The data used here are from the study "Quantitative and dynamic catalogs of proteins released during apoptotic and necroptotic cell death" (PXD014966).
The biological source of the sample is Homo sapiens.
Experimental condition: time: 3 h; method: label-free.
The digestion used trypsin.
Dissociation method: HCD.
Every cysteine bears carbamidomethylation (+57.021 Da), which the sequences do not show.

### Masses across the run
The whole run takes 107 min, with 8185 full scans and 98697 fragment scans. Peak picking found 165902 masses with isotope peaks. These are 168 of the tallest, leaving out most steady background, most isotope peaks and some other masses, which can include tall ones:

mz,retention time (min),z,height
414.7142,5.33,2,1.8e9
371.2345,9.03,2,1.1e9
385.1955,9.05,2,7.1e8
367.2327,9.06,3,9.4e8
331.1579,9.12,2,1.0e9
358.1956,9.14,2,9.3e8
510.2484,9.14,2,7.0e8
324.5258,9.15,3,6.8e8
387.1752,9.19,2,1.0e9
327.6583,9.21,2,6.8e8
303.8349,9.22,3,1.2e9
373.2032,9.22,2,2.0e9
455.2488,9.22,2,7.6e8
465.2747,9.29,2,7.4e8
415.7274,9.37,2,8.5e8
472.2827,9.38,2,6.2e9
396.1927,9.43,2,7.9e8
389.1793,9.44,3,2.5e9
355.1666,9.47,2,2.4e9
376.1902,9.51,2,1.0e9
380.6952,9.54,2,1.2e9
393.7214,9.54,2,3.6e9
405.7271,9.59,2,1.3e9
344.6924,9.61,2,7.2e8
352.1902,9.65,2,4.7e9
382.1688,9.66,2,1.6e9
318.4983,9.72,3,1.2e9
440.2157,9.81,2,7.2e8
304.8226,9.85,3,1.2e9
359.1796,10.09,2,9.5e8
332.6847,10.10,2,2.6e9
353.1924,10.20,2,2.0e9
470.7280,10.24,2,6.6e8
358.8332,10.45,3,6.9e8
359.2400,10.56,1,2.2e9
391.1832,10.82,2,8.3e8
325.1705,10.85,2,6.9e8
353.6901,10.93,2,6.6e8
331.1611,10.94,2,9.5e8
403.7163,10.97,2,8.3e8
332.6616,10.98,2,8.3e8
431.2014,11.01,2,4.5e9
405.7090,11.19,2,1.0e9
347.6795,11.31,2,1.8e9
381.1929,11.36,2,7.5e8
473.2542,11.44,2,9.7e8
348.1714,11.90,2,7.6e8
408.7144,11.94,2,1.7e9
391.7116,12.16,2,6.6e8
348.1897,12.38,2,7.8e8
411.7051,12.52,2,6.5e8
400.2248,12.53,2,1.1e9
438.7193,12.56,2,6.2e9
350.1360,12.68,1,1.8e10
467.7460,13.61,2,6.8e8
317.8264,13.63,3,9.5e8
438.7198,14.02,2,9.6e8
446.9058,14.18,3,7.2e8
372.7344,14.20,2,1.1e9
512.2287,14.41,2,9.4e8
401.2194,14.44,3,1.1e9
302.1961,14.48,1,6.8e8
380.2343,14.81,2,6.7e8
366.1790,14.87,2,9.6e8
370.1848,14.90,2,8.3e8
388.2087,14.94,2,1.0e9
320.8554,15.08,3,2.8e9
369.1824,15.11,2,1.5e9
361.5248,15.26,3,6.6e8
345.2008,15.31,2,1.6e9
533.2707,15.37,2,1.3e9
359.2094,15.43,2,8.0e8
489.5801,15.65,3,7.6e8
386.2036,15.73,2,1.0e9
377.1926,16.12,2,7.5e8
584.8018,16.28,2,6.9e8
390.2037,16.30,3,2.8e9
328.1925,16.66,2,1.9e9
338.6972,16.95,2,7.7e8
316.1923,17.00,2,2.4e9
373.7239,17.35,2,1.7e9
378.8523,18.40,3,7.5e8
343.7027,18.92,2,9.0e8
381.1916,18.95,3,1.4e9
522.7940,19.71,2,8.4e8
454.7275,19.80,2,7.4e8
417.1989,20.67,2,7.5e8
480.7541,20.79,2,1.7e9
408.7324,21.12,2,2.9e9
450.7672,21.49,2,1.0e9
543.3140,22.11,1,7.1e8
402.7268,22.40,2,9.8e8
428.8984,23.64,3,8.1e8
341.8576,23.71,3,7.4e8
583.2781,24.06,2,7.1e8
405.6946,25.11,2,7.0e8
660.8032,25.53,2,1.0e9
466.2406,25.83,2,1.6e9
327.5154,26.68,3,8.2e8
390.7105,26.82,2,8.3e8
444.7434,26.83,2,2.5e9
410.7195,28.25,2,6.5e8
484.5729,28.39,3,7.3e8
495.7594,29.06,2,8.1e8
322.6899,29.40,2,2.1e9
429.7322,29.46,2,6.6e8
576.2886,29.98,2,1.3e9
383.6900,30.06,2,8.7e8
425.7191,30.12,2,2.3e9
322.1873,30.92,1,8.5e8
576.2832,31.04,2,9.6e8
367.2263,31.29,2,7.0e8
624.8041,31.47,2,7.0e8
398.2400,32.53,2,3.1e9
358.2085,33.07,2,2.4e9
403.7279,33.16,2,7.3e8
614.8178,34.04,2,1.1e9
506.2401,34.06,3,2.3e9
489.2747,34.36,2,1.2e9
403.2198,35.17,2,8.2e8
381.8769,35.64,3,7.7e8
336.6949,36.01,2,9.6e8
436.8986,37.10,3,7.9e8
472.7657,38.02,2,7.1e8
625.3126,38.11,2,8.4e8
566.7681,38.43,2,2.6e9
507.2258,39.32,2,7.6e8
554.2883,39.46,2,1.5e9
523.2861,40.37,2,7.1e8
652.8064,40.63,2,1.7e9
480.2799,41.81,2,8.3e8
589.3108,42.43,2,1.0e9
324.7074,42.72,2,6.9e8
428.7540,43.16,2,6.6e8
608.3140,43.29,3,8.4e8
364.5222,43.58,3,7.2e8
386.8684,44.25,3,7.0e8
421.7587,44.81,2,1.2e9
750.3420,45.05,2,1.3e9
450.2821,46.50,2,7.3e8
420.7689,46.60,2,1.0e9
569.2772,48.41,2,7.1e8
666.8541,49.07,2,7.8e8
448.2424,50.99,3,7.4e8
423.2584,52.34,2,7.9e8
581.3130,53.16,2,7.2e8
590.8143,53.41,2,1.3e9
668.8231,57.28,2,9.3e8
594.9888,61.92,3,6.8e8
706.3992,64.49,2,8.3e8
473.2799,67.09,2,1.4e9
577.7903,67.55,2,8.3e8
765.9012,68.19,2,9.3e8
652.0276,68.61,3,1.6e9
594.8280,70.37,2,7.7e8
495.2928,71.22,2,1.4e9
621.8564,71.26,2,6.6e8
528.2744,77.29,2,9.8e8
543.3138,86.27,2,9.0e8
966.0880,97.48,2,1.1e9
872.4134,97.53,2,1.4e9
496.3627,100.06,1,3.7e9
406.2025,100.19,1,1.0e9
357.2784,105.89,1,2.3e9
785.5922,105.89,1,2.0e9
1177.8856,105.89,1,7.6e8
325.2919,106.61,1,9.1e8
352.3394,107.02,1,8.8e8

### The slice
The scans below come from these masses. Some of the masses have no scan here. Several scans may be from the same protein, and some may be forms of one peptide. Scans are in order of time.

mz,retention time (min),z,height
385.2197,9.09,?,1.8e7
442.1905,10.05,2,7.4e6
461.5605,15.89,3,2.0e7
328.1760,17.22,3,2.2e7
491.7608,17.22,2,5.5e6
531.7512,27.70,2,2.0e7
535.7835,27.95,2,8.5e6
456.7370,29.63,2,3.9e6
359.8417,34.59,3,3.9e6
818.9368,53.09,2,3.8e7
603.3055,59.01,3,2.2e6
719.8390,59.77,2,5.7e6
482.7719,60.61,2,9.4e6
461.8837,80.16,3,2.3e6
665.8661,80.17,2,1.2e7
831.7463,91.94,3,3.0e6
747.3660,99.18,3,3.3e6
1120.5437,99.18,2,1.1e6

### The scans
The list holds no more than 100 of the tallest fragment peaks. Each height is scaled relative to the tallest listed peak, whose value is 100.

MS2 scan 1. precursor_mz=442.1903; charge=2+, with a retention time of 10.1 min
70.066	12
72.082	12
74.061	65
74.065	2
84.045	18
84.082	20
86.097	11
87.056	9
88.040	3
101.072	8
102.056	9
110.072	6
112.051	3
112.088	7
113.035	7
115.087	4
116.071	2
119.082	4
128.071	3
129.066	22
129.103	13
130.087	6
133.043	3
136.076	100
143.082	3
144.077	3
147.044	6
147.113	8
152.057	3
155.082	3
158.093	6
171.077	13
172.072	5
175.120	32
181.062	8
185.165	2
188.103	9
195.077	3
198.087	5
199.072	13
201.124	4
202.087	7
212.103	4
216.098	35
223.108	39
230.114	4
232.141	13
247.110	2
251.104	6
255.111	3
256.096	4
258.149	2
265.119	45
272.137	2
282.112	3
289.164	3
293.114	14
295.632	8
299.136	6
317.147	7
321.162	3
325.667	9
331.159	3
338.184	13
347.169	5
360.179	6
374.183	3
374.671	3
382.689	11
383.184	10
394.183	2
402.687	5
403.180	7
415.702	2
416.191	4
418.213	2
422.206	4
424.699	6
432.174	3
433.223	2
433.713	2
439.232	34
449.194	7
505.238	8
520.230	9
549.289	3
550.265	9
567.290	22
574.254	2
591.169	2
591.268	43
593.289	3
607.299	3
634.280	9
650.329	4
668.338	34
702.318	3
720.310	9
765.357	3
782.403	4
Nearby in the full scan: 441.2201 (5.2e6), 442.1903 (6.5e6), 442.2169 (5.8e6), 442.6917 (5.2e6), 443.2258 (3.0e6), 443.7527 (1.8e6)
Top candidate: YEAACNR
Match probability: 0.99
From: Integrin-linked kinase-associated serine/threonine phosphatase 2C (ILKAP, Q9H0C8)
Fragment matches: imm. E-H2O = 84.045, imm. N = 87.056, imm. E = 102.056, imm. R-NH3 = 112.088, imm. C(cam) = 133.043, imm. Y = 136.076, y1-NH3 = 158.093, y1 = 175.120, a2 = 265.119, y2-NH3 = 272.137, y2 = 289.164, b2 = 293.114, y3 = 449.194, y4 = 520.230, y5 = 591.268, y6 = 720.310

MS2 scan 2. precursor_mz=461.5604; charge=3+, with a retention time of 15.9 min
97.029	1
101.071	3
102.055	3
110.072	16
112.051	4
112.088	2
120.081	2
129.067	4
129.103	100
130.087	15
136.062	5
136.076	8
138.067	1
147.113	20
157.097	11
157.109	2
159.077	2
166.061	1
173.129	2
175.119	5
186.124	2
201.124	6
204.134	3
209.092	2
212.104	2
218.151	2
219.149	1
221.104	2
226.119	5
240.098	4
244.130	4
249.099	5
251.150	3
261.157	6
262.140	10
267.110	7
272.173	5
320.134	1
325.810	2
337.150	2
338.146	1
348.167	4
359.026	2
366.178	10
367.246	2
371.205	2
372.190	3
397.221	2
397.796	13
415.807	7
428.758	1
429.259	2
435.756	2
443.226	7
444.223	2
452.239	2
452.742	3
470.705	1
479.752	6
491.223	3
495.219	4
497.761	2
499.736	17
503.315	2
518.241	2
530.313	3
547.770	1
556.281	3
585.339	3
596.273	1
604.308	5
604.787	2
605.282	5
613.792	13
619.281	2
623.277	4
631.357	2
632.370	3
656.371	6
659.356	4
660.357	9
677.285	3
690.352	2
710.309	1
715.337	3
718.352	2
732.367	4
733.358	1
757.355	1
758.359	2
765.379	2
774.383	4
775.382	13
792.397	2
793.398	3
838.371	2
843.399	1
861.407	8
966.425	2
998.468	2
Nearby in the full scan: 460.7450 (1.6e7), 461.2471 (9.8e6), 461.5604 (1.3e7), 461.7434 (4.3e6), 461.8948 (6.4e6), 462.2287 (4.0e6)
Top candidate: GVDLHEQSQQNK
Match probability: 0.99
From: Ras-related protein Rab-5B (RAB5B, P61020)
Fragment matches: imm. Q = 101.071, imm. E = 102.055, imm. H = 110.072, a2 = 129.103, y1-NH3 = 130.087, y1 = 147.113, b2 = 157.097, a3 = 244.130, int(HE-H2O) = 249.099, int(LH) = 251.150, y2 = 261.157, int(HE) = 267.110, int(DLH) = 366.178, y3-H2O = 371.205, y3-NH3 = 372.190, y8-NH3++ = 491.223, int(DLHE) = 495.219, y8++ = 499.736, y9-NH3++ = 547.770, y9++ = 556.281, y5 = 604.308, y10-H2O++ = 604.787, y10-NH3++ = 605.282, y10++ = 613.792, y6-NH3 = 715.337, y6 = 732.367, y7-H2O = 843.399, y7 = 861.407, y8 = 998.468
Probable second peptide in the scan: RPIYEDK (2+), giving y2 = 262.140, b3 = 367.246, b4 = 530.313, b5 = 659.356, b6 = 774.383

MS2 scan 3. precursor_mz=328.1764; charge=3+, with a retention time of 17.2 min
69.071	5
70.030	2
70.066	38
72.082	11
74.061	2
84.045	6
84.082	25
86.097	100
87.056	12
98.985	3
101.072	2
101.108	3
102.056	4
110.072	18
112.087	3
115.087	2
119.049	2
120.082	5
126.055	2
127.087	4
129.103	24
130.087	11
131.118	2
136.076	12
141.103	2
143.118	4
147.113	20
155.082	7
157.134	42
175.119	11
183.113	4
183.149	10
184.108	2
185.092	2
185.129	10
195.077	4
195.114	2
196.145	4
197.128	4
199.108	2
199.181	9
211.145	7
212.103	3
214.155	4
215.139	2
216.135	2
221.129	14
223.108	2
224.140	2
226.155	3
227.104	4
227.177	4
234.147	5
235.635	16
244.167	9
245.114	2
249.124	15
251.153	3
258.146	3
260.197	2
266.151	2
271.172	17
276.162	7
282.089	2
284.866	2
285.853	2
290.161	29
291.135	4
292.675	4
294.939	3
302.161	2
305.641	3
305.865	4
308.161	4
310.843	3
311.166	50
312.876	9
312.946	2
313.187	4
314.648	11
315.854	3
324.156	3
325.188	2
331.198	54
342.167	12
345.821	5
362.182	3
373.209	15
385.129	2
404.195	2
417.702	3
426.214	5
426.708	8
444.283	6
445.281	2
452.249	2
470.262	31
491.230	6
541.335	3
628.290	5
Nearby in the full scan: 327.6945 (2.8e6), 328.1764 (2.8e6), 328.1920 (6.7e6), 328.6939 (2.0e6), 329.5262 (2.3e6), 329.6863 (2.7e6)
Top candidate: IQLHSCPK
Match probability: 0.98
From: DNA-binding protein SATB1 (SATB1, Q01826)
Fragment matches: imm. P = 70.066, y1++ = 74.061, imm. Q-NH3 = 84.045, imm. K-NH3 = 84.082, imm. L/I = 86.097, imm. Q = 101.072, imm. K = 101.108, imm. H = 110.072, y1-H2O = 129.103, y1-NH3 = 130.087, y1 = 147.113, a2 = 214.155, b2-H2O = 224.140, y2-H2O = 226.155, y2 = 244.167, y5-H2O++ = 305.641, y5++ = 314.648, y6-H2O++ = 362.182, int(HSC) = 385.129, y3 = 404.195, y7-H2O++ = 426.214, y7-NH3++ = 426.708, y4 = 491.230, y5 = 628.290

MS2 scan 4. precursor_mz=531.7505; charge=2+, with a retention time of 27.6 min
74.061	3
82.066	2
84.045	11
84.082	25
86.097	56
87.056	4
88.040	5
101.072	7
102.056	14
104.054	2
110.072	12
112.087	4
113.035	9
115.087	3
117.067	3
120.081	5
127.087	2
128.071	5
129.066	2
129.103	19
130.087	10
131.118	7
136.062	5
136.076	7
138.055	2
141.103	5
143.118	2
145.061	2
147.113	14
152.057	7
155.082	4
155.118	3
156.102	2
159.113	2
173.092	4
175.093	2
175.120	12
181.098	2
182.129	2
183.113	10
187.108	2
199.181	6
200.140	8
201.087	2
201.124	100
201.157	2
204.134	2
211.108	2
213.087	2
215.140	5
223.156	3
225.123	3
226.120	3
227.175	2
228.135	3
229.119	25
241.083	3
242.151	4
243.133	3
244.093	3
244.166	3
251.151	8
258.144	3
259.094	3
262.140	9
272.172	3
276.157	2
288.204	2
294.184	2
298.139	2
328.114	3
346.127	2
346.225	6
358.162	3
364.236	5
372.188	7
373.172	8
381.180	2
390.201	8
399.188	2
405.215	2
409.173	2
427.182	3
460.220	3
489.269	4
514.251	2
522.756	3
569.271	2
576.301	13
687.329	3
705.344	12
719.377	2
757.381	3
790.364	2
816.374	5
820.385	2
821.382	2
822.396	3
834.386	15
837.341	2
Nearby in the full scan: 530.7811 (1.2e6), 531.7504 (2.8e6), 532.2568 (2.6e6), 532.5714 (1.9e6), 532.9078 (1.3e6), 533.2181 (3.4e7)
Top candidate: DLEESVQDK
Match probability: 0.99
From: DNA-binding protein SATB1 (SATB1, Q01826)
Fragment matches: imm. E-H2O = 84.045, imm. K-NH3 = 84.082, imm. L/I = 86.097, a1 = 88.040, imm. Q = 101.072, imm. E = 102.056, y1-H2O = 129.103, y1-NH3 = 130.087, y1 = 147.113, int(SV-CO) = 159.113, int(SV) = 187.108, int(VQ-CO) = 200.140, a2 = 201.124, b2-H2O = 211.108, int(LE-CO) = 215.140, int(LE-H2O) = 225.123, int(VQ) = 228.135, b2 = 229.119, int(EE-H2O) = 241.083, int(LE) = 243.133, int(QD) = 244.093, int(EE) = 259.094, y2 = 262.140, int(EES-H2O) = 328.114, int(EES) = 346.127, b3 = 358.162, y3-H2O = 372.188, y3-NH3 = 373.172, y3 = 390.201, y4 = 489.269, y5 = 576.301, y6-H2O = 687.329, y6 = 705.344, y7-H2O = 816.374, y7 = 834.386

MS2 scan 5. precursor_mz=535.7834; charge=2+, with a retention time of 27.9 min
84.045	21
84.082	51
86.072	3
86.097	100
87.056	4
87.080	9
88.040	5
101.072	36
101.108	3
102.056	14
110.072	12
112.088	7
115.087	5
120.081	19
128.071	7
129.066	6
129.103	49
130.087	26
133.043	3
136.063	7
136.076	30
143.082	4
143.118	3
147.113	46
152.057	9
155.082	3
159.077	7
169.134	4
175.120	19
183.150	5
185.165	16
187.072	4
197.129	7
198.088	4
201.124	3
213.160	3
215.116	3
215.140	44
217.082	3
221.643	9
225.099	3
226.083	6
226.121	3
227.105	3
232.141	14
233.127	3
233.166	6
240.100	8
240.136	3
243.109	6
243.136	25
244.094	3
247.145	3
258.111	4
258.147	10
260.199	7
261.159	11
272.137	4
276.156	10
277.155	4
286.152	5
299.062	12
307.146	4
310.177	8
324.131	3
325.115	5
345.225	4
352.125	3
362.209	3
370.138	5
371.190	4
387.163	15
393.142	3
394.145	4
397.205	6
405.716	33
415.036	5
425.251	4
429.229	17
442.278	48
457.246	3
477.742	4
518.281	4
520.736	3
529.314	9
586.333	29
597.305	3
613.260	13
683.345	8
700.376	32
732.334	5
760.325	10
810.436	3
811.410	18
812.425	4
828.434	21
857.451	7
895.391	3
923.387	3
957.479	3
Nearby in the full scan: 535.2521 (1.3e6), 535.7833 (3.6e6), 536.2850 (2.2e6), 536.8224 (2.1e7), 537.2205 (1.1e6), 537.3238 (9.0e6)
Top candidate: LEQNGSPLGR
Match probability: 0.99
From: DNA-binding protein SATB1 (SATB1, Q01826)
Fragment matches: imm. E-H2O = 84.045, imm. L/I = 86.097, imm. N = 87.056, imm. Q = 101.072, imm. E = 102.056, imm. R-NH3 = 112.088, y1 = 175.120, y2-NH3 = 215.116, a2 = 215.140, y2 = 232.141, b2 = 243.136, y3 = 345.225, b3 = 371.190, y8-H2O++ = 405.716, y4-NH3 = 425.251, y4 = 442.278, y5 = 529.314, y6 = 586.333, y7-NH3 = 683.345, y7 = 700.376, y8-NH3 = 811.410, y8 = 828.434, y9 = 957.479
Probable second peptide in the scan: DRDPEFYK (2+), giving y1 = 147.113, b2 = 272.137, y2 = 310.177, b3 = 387.163, y3 = 457.246, b5 = 613.260, b6 = 760.325, b7 = 923.387

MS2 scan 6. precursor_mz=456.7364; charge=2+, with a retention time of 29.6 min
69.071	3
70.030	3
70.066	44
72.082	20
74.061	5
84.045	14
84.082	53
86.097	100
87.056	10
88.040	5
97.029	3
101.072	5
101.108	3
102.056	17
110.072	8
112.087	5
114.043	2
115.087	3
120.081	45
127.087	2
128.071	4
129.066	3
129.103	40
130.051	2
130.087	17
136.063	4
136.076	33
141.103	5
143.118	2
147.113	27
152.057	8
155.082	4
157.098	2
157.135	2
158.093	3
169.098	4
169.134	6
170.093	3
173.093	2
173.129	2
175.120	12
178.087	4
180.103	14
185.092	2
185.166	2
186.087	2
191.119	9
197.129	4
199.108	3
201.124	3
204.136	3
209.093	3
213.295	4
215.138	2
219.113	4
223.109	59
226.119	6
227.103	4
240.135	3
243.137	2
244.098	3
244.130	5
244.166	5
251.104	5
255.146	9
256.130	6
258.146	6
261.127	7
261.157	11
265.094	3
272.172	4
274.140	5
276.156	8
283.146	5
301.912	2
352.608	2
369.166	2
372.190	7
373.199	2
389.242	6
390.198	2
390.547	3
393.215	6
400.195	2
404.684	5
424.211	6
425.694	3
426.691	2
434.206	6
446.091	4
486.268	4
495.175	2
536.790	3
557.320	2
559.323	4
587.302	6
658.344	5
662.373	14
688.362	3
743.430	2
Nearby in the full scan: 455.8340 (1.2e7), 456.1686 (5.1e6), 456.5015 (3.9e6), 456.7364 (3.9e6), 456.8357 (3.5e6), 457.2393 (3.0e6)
Top candidate: SYSSVIEK
Match probability: 0.90
From: Protein DOP1B (DOP1B, Q9Y3R5)
Fragment matches: imm. V = 72.082, imm. E-H2O = 84.045, imm. K-NH3 = 84.082, imm. L/I = 86.097, imm. K = 101.108, imm. E = 102.056, y1-H2O = 129.103, y1-NH3 = 130.087, imm. Y = 136.076, y1 = 147.113, a2 = 223.109, b2 = 251.104, int(SSV-H2O) = 256.130, y2-H2O = 258.146, int(SSV) = 274.140, y2 = 276.156, y3 = 389.242, y6 = 662.373

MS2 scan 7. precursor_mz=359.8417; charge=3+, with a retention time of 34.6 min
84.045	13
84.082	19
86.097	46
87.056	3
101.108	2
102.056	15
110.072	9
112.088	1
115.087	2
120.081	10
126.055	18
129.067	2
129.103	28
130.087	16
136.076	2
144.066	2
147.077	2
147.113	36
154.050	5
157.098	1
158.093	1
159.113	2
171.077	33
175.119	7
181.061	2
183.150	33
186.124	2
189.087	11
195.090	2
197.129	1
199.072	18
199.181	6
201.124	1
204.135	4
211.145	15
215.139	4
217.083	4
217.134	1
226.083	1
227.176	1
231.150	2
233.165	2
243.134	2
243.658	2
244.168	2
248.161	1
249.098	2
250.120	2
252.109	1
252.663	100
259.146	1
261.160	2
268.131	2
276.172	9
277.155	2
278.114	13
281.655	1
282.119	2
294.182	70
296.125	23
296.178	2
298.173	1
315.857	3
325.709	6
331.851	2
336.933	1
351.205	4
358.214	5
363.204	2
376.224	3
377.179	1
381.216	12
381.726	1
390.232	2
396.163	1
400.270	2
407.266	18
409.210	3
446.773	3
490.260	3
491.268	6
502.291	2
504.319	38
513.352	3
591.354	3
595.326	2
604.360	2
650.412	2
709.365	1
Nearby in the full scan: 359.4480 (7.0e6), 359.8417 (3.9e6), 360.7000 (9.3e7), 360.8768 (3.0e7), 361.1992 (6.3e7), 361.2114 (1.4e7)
Top candidate: SSGHNPFFGK
Match probability: 0.90
From: Protein DOP1B (DOP1B, Q9Y3R5)
Fragment matches: imm. K-NH3 = 84.082, imm. N = 87.056, imm. K = 101.108, imm. H = 110.072, imm. F = 120.081, y1-H2O = 129.103, y1-NH3 = 130.087, a2 = 147.077, y1 = 147.113, y2-H2O = 186.124, y2 = 204.135, b6-NH3++ = 282.119, y3 = 351.205, y5 = 595.326, y6 = 709.365

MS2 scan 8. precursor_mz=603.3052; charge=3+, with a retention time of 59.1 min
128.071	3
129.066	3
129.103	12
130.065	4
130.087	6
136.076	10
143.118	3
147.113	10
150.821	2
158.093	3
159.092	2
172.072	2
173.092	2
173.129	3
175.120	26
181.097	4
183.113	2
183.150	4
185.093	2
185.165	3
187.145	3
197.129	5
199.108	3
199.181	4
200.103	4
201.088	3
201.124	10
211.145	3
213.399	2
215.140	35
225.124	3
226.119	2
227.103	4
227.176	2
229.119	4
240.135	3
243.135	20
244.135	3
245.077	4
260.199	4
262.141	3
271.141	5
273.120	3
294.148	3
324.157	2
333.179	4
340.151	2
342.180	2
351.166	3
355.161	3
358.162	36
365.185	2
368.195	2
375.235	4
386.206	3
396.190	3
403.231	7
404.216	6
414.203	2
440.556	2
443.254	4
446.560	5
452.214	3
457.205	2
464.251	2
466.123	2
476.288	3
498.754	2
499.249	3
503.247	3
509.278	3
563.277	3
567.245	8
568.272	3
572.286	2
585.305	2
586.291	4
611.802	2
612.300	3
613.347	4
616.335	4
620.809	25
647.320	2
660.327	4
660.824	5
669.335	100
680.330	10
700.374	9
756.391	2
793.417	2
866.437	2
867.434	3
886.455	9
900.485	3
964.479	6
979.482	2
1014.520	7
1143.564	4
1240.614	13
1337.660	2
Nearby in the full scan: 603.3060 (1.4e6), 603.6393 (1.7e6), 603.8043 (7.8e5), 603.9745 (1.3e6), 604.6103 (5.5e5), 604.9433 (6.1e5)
Top candidate: LEDLPPEQWSHTTVR
Match probability: 0.99
From: DNA-binding protein SATB1 (SATB1, Q01826)
Fragment matches: y1-NH3 = 158.093, imm. W = 159.092, int(TV-CO) = 173.129, y1 = 175.120, int(TV-H2O) = 183.113, int(LP-CO) = 183.150, int(PE-CO) = 199.108, int(TV) = 201.124, int(LP) = 211.145, a2 = 215.140, b2-H2O = 225.124, int(PE) = 227.103, int(DL) = 229.119, b2 = 243.135, int(ED) = 245.077, int(PPE) = 324.157, b3-H2O = 340.151, y6-NH3++ = 342.180, int(PEQ) = 355.161, b3 = 358.162, y3 = 375.235, int(PPEQ) = 452.214, y4 = 476.288, y8-H2O++ = 498.754, y8-NH3++ = 499.249, y9-H2O++ = 563.277, y9++ = 572.286, y10-H2O++ = 611.802, y10-NH3++ = 612.300, y5 = 613.347, y10++ = 620.809, y11-H2O++ = 660.327, y11-NH3++ = 660.824, y11++ = 669.335, y6 = 700.374, y7 = 886.455, y8 = 1014.520, y9 = 1143.564, y10 = 1240.614, y11 = 1337.660

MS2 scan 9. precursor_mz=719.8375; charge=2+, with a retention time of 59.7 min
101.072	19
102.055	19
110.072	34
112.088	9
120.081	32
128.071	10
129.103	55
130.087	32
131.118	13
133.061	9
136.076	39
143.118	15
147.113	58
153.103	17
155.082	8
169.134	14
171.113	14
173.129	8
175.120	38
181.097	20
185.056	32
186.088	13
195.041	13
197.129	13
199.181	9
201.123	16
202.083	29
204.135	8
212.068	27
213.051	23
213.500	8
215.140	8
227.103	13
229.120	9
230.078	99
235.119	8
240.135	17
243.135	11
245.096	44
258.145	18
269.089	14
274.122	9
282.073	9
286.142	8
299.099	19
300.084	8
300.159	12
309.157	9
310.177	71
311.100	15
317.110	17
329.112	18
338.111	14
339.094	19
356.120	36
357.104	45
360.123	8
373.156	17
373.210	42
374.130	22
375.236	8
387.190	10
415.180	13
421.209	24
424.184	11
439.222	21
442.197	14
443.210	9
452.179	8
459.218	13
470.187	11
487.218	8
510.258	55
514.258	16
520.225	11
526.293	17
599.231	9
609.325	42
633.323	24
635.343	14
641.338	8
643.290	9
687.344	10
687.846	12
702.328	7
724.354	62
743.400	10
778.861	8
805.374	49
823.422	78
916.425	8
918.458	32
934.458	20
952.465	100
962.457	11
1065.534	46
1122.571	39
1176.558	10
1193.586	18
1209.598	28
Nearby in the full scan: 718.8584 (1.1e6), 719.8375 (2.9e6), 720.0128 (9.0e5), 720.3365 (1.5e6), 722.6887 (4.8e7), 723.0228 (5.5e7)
Top candidate: DNSGLEVDVAEYK
Match probability: 0.99
From: DNA-binding protein SATB1 (SATB1, Q01826)
Fragment matches: imm. E = 102.055, y1-H2O = 129.103, y1-NH3 = 130.087, imm. Y = 136.076, int(GL-CO) = 143.118, y1 = 147.113, int(GL) = 171.113, int(EV-CO) = 201.123, a2 = 202.083, b2-H2O = 212.068, b2-NH3 = 213.051, int(LE-CO) = 215.140, int(EV) = 229.120, b2 = 230.078, int(SGL-H2O) = 240.135, int(LE) = 243.135, int(SGL) = 258.145, int(DVA) = 286.142, b3-H2O = 299.099, b3-NH3 = 300.084, y2 = 310.177, b3 = 317.110, b4-H2O = 356.120, b4-NH3 = 357.104, b4 = 374.130, int(SGLE) = 387.190, y3-H2O = 421.209, y3 = 439.222, a5 = 459.218, b5-NH3 = 470.187, b5 = 487.218, y4 = 510.258, b6-NH3 = 599.231, y5 = 609.325, y6 = 724.354, y7 = 823.422, y8-H2O = 934.458, y8 = 952.465, y10 = 1122.571, y11 = 1209.598

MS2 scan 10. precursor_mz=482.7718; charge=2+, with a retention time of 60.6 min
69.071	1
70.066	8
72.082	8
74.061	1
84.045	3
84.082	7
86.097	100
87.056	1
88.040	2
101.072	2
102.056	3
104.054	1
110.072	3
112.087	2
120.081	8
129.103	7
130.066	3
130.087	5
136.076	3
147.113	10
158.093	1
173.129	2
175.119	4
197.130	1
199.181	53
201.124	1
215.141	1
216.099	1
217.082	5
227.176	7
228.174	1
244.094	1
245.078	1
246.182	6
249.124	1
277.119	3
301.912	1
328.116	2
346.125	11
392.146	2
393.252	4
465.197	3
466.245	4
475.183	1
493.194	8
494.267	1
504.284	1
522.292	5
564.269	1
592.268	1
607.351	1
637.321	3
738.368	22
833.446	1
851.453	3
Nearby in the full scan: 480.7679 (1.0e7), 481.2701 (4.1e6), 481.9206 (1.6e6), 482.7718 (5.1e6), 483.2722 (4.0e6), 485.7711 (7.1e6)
Top candidate: LITDEFVK
Match probability: 0.99
From: Melanoma-associated antigen D2 (MAGED2, Q9UNF1) (or a close relative)
Fragment matches: imm. V = 72.082, imm. T = 74.061, imm. E-H2O = 84.045, imm. K-NH3 = 84.082, imm. L/I = 86.097, imm. D = 88.040, imm. E = 102.056, imm. F = 120.081, y1-H2O = 129.103, y1-NH3 = 130.087, y1 = 147.113, int(IT-H2O) = 197.130, a2 = 199.181, int(IT) = 215.141, int(TD) = 217.082, b2 = 227.176, int(DE) = 245.078, y2 = 246.182, int(EF-CO) = 249.124, int(EF) = 277.119, int(TDE-H2O) = 328.116, int(TDE) = 346.125, int(DEF) = 392.146, y3 = 393.252, int(TDEF) = 493.194, y4-H2O = 504.284, y4 = 522.292, y5 = 637.321, y6 = 738.368, y7-H2O = 833.446, y7 = 851.453

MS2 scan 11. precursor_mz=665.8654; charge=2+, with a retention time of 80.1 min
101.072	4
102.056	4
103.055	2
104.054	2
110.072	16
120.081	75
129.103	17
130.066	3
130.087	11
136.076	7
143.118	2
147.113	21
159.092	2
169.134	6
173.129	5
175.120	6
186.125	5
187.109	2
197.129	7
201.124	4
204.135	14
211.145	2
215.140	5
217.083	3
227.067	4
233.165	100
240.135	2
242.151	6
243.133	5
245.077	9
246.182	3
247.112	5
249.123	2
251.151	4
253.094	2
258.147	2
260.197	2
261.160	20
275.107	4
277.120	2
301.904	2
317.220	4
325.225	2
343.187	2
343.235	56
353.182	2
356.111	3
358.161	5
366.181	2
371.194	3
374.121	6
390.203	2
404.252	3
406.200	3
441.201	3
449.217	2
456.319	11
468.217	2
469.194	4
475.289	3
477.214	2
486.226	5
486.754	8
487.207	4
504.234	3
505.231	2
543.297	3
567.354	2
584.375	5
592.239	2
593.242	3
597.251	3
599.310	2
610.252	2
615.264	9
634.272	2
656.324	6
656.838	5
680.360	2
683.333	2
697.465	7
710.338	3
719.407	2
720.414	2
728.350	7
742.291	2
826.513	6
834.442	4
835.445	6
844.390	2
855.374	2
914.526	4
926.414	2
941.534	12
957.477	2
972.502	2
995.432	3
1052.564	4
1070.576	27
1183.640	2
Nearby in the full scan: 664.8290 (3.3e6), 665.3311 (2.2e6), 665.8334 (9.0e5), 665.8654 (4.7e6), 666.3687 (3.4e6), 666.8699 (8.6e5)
Top candidate: FIEDELQIPVK
Match probability: 0.99
From: Adenylosuccinate synthetase isozyme 2 (ADSS2, P30520)
Fragment matches: imm. Q = 101.072, imm. E = 102.056, imm. F = 120.081, y1-H2O = 129.103, y1-NH3 = 130.087, y1 = 147.113, int(PV-CO) = 169.134, int(PV) = 197.129, int(IP) = 211.145, int(IE-CO) = 215.140, a2 = 233.165, int(LQ) = 242.151, int(IE) = 243.133, y2 = 246.182, b2 = 261.160, y3-H2O = 325.225, y3 = 343.235, int(ELQ-H2O) = 353.182, int(EDE-H2O) = 356.111, int(ELQ) = 371.194, int(EDE) = 374.121, b3 = 390.203, y4 = 456.319, int(IEDE) = 487.207, b4 = 505.231, y5-NH3 = 567.354, y5 = 584.375, b5 = 634.272, y6 = 697.465, y7 = 826.513, y8 = 941.534, y9-H2O = 1052.564, y9 = 1070.576
Probable second peptide in the scan: EDLHDMLASLGK (2+), giving y2 = 204.135, b2 = 245.077, y3 = 317.220, b3 = 358.161, y4 = 404.252, y5 = 475.289, b5 = 610.252, y8 = 834.442

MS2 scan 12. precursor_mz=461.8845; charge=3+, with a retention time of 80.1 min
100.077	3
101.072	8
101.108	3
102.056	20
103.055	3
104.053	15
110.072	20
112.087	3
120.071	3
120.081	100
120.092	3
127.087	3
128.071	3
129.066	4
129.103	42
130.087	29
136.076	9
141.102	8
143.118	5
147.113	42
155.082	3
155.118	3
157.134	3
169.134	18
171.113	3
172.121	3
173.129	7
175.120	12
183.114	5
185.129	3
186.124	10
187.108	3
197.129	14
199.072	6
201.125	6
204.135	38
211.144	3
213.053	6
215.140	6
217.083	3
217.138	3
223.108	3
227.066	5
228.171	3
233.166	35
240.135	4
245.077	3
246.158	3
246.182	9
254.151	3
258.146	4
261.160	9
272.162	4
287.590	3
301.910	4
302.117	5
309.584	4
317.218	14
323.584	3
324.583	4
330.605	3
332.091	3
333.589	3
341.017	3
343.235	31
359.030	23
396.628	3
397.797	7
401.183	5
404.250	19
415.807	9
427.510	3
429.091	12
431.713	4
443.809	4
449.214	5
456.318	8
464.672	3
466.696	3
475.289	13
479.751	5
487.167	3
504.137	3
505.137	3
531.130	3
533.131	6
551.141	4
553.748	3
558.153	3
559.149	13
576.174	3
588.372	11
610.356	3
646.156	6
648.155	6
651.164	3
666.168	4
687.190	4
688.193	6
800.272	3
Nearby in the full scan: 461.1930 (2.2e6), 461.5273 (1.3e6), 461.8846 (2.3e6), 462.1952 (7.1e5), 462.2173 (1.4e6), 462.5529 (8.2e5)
Relative to scan 11, the neutral mass is about 52.92 Da heavier. Shared peaks include that scan's b2, y1, y2, y3 and y4. Shifted by that mass: that scan's b5 to 687.190.
Top candidate: FIEDELQIPVK with an iron(III) ion in place of three protons (+52.911 Da); the site is not settled
Match probability: 0.90
From: Adenylosuccinate synthetase isozyme 2 (ADSS2, P30520)
Fragment matches: imm. Q = 101.072, imm. K = 101.108, imm. E = 102.056, imm. F = 120.081, y1-H2O = 129.103, y1-NH3 = 130.087, y1 = 147.113, y3++ = 172.121, y2-H2O = 228.171, a2 = 233.166, y2 = 246.182, b2 = 261.160, y3 = 343.235, y4 = 456.318, b5 = 687.190, b6 = 800.272

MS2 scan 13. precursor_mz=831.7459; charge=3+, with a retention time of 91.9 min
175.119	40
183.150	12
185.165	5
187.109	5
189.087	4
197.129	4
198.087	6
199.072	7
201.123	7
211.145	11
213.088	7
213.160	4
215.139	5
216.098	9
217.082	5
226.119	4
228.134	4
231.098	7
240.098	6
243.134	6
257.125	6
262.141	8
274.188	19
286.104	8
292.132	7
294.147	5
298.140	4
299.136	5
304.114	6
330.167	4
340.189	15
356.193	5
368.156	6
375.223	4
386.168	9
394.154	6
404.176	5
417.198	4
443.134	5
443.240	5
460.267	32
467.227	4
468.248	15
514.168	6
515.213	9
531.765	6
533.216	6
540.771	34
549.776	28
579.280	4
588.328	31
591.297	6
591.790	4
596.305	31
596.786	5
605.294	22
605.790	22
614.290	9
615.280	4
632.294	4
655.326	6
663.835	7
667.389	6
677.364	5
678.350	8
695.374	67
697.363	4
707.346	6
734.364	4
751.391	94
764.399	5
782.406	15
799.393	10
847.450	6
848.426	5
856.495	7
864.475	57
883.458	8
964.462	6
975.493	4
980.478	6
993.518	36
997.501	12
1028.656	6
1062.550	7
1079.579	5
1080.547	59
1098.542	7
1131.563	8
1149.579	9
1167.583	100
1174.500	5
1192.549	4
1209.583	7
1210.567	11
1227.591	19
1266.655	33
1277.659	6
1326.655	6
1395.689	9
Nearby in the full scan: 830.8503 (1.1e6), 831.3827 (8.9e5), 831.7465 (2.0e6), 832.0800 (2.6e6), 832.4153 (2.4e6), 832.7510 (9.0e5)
Top candidate: PLEQQVSTNTEVSSEIYQWVR
Match probability: 0.99
From: DNA-binding protein SATB1 (SATB1, Q01826)
Fragment matches: y1 = 175.119, a2 = 183.150, int(VS) = 187.109, int(ST) = 189.087, int(TN-H2O) = 198.087, int(SE-H2O) = 199.072, b2 = 211.145, int(TE-H2O) = 213.088, int(LE-CO) = 215.139, int(TN) = 216.098, int(SE) = 217.082, int(QV) = 228.134, int(TE) = 231.098, int(LE) = 243.134, int(QQ) = 257.125, y2 = 274.188, int(SSE-H2O) = 286.104, int(YQ) = 292.132, int(SSE) = 304.114, int(TEV) = 330.167, b3 = 340.189, int(QQV) = 356.193, int(EQQ-H2O) = 368.156, int(EQQ) = 386.168, int(STNT) = 404.176, int(TEVS) = 417.198, y3-NH3 = 443.240, y3 = 460.267, b4 = 468.248, b5-NH3 = 579.280, y4 = 588.328, int(IYQW) = 591.297, b5 = 596.305, b6-H2O = 677.364, b6-NH3 = 678.350, b6 = 695.374, y5-NH3 = 734.364, y5 = 751.391, b7-H2O = 764.399, b7 = 782.406, y20+++ = 799.393, y6-NH3 = 847.450, y6 = 864.475, b8 = 883.458, b9-NH3 = 980.478, y7 = 993.518, b9 = 997.501, y8-H2O = 1062.550, y8 = 1080.547, b10 = 1098.542, y9-H2O = 1149.579, y9 = 1167.583, b11-H2O = 1209.583, b11-NH3 = 1210.567, b11 = 1227.591, y10 = 1266.655, b12 = 1326.655, y11 = 1395.689

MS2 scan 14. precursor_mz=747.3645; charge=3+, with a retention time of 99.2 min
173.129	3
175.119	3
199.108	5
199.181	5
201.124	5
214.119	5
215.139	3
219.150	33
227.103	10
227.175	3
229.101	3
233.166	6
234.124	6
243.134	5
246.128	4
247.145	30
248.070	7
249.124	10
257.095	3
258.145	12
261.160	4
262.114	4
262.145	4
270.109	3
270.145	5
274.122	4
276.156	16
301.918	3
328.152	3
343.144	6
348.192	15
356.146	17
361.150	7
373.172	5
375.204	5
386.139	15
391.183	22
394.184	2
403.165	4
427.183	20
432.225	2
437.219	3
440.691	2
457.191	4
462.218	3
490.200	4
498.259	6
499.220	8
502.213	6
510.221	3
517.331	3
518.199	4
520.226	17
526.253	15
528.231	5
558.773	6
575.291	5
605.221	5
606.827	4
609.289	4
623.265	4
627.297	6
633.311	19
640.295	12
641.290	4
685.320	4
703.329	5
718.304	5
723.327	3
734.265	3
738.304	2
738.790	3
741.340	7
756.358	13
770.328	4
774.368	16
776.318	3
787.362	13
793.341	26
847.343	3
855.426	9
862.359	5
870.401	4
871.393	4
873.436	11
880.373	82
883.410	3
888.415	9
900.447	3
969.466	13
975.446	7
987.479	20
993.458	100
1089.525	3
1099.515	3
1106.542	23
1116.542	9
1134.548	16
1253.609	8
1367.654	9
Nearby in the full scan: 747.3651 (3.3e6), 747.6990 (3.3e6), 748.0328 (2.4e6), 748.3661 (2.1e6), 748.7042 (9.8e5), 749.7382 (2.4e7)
Top candidate: VFTPEEAVNFILSCLEDEK
Match probability: 0.99
From: Integrin-linked kinase-associated serine/threonine phosphatase 2C (ILKAP, Q9H0C8)
Fragment matches: int(LS-CO) = 173.129, int(TP) = 199.108, int(IL-CO) = 199.181, int(LS) = 201.124, int(VN) = 214.119, int(LE-CO) = 215.139, a2 = 219.150, int(PE) = 227.103, int(IL) = 227.175, int(FI-CO) = 233.166, int(LE) = 243.134, int(CL-CO) = 246.128, b2 = 247.145, int(SC) = 248.070, int(FT) = 249.124, y2-H2O = 258.145, int(FI) = 261.160, int(CL) = 274.122, y2 = 276.156, int(TPE) = 328.152, b3 = 348.192, int(PEE) = 356.146, y3-H2O = 373.172, int(NFI) = 375.204, y3 = 391.183, int(CLE) = 403.165, int(PEEA) = 427.183, int(AVNF) = 432.225, y7++ = 440.691, int(TPEE) = 457.191, int(SCLE) = 490.200, y4-H2O = 502.213, y4 = 520.226, int(PEEAV) = 526.253, y5 = 633.311, int(PEEAVN) = 640.295, b6-H2O = 685.320, b6 = 703.329, b7-H2O = 756.358, b7 = 774.368, y6-NH3 = 776.318, y6 = 793.341, b8-H2O = 855.426, y7-H2O = 862.359, b8 = 873.436, y7 = 880.373, b9-H2O = 969.466, y8-H2O = 975.446, b9 = 987.479, y8 = 993.458, y9-NH3 = 1089.525, y9 = 1106.542, b10-H2O = 1116.542, b10 = 1134.548, y10 = 1253.609, y11 = 1367.654

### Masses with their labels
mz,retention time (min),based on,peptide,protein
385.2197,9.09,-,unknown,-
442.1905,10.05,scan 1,YEAACNR,ILKAP
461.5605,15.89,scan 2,GVDLHEQSQQNK,RAB5B
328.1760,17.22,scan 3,IQLHSCPK,SATB1
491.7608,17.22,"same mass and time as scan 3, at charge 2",IQLHSCPK,SATB1
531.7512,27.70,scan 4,DLEESVQDK,SATB1
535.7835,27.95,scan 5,LEQNGSPLGR,SATB1
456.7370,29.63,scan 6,SYSSVIEK,DOP1B
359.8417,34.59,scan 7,SSGHNPFFGK,DOP1B
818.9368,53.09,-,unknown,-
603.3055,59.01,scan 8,LEDLPPEQWSHTTVR,SATB1
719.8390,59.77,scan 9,DNSGLEVDVAEYK,SATB1
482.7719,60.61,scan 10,LITDEFVK,MAGED2 (or a close relative)
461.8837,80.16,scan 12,FIEDELQIPVK + an iron(III) ion in place of three protons (+52.911 Da) (site open),ADSS2
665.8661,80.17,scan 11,FIEDELQIPVK,ADSS2
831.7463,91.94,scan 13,PLEQQVSTNTEVSSEIYQWVR,SATB1
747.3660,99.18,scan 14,VFTPEEAVNFILSCLEDEK,ILKAP
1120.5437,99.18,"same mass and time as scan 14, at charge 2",VFTPEEAVNFILSCLEDEK,ILKAP

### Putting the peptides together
- Scans 1 and 14: 2 peptides of Integrin-linked kinase-associated serine/threonine phosphatase 2C (ILKAP, Q9H0C8). These scans cover residues 331-349 and 363-369 of its 392 residues.
- Scans 3, 4, 5, 8, 9 and 13: 6 peptides of DNA-binding protein SATB1 (SATB1, Q01826). These scans cover residues 33-42, 168-190, 360-380, 708-720 and 727-735 of its 763 residues.
- Scans 6 and 7: 2 peptides of Protein DOP1B (DOP1B, Q9Y3R5). These scans cover residues 16-23 and 840-849 of its 2298 residues.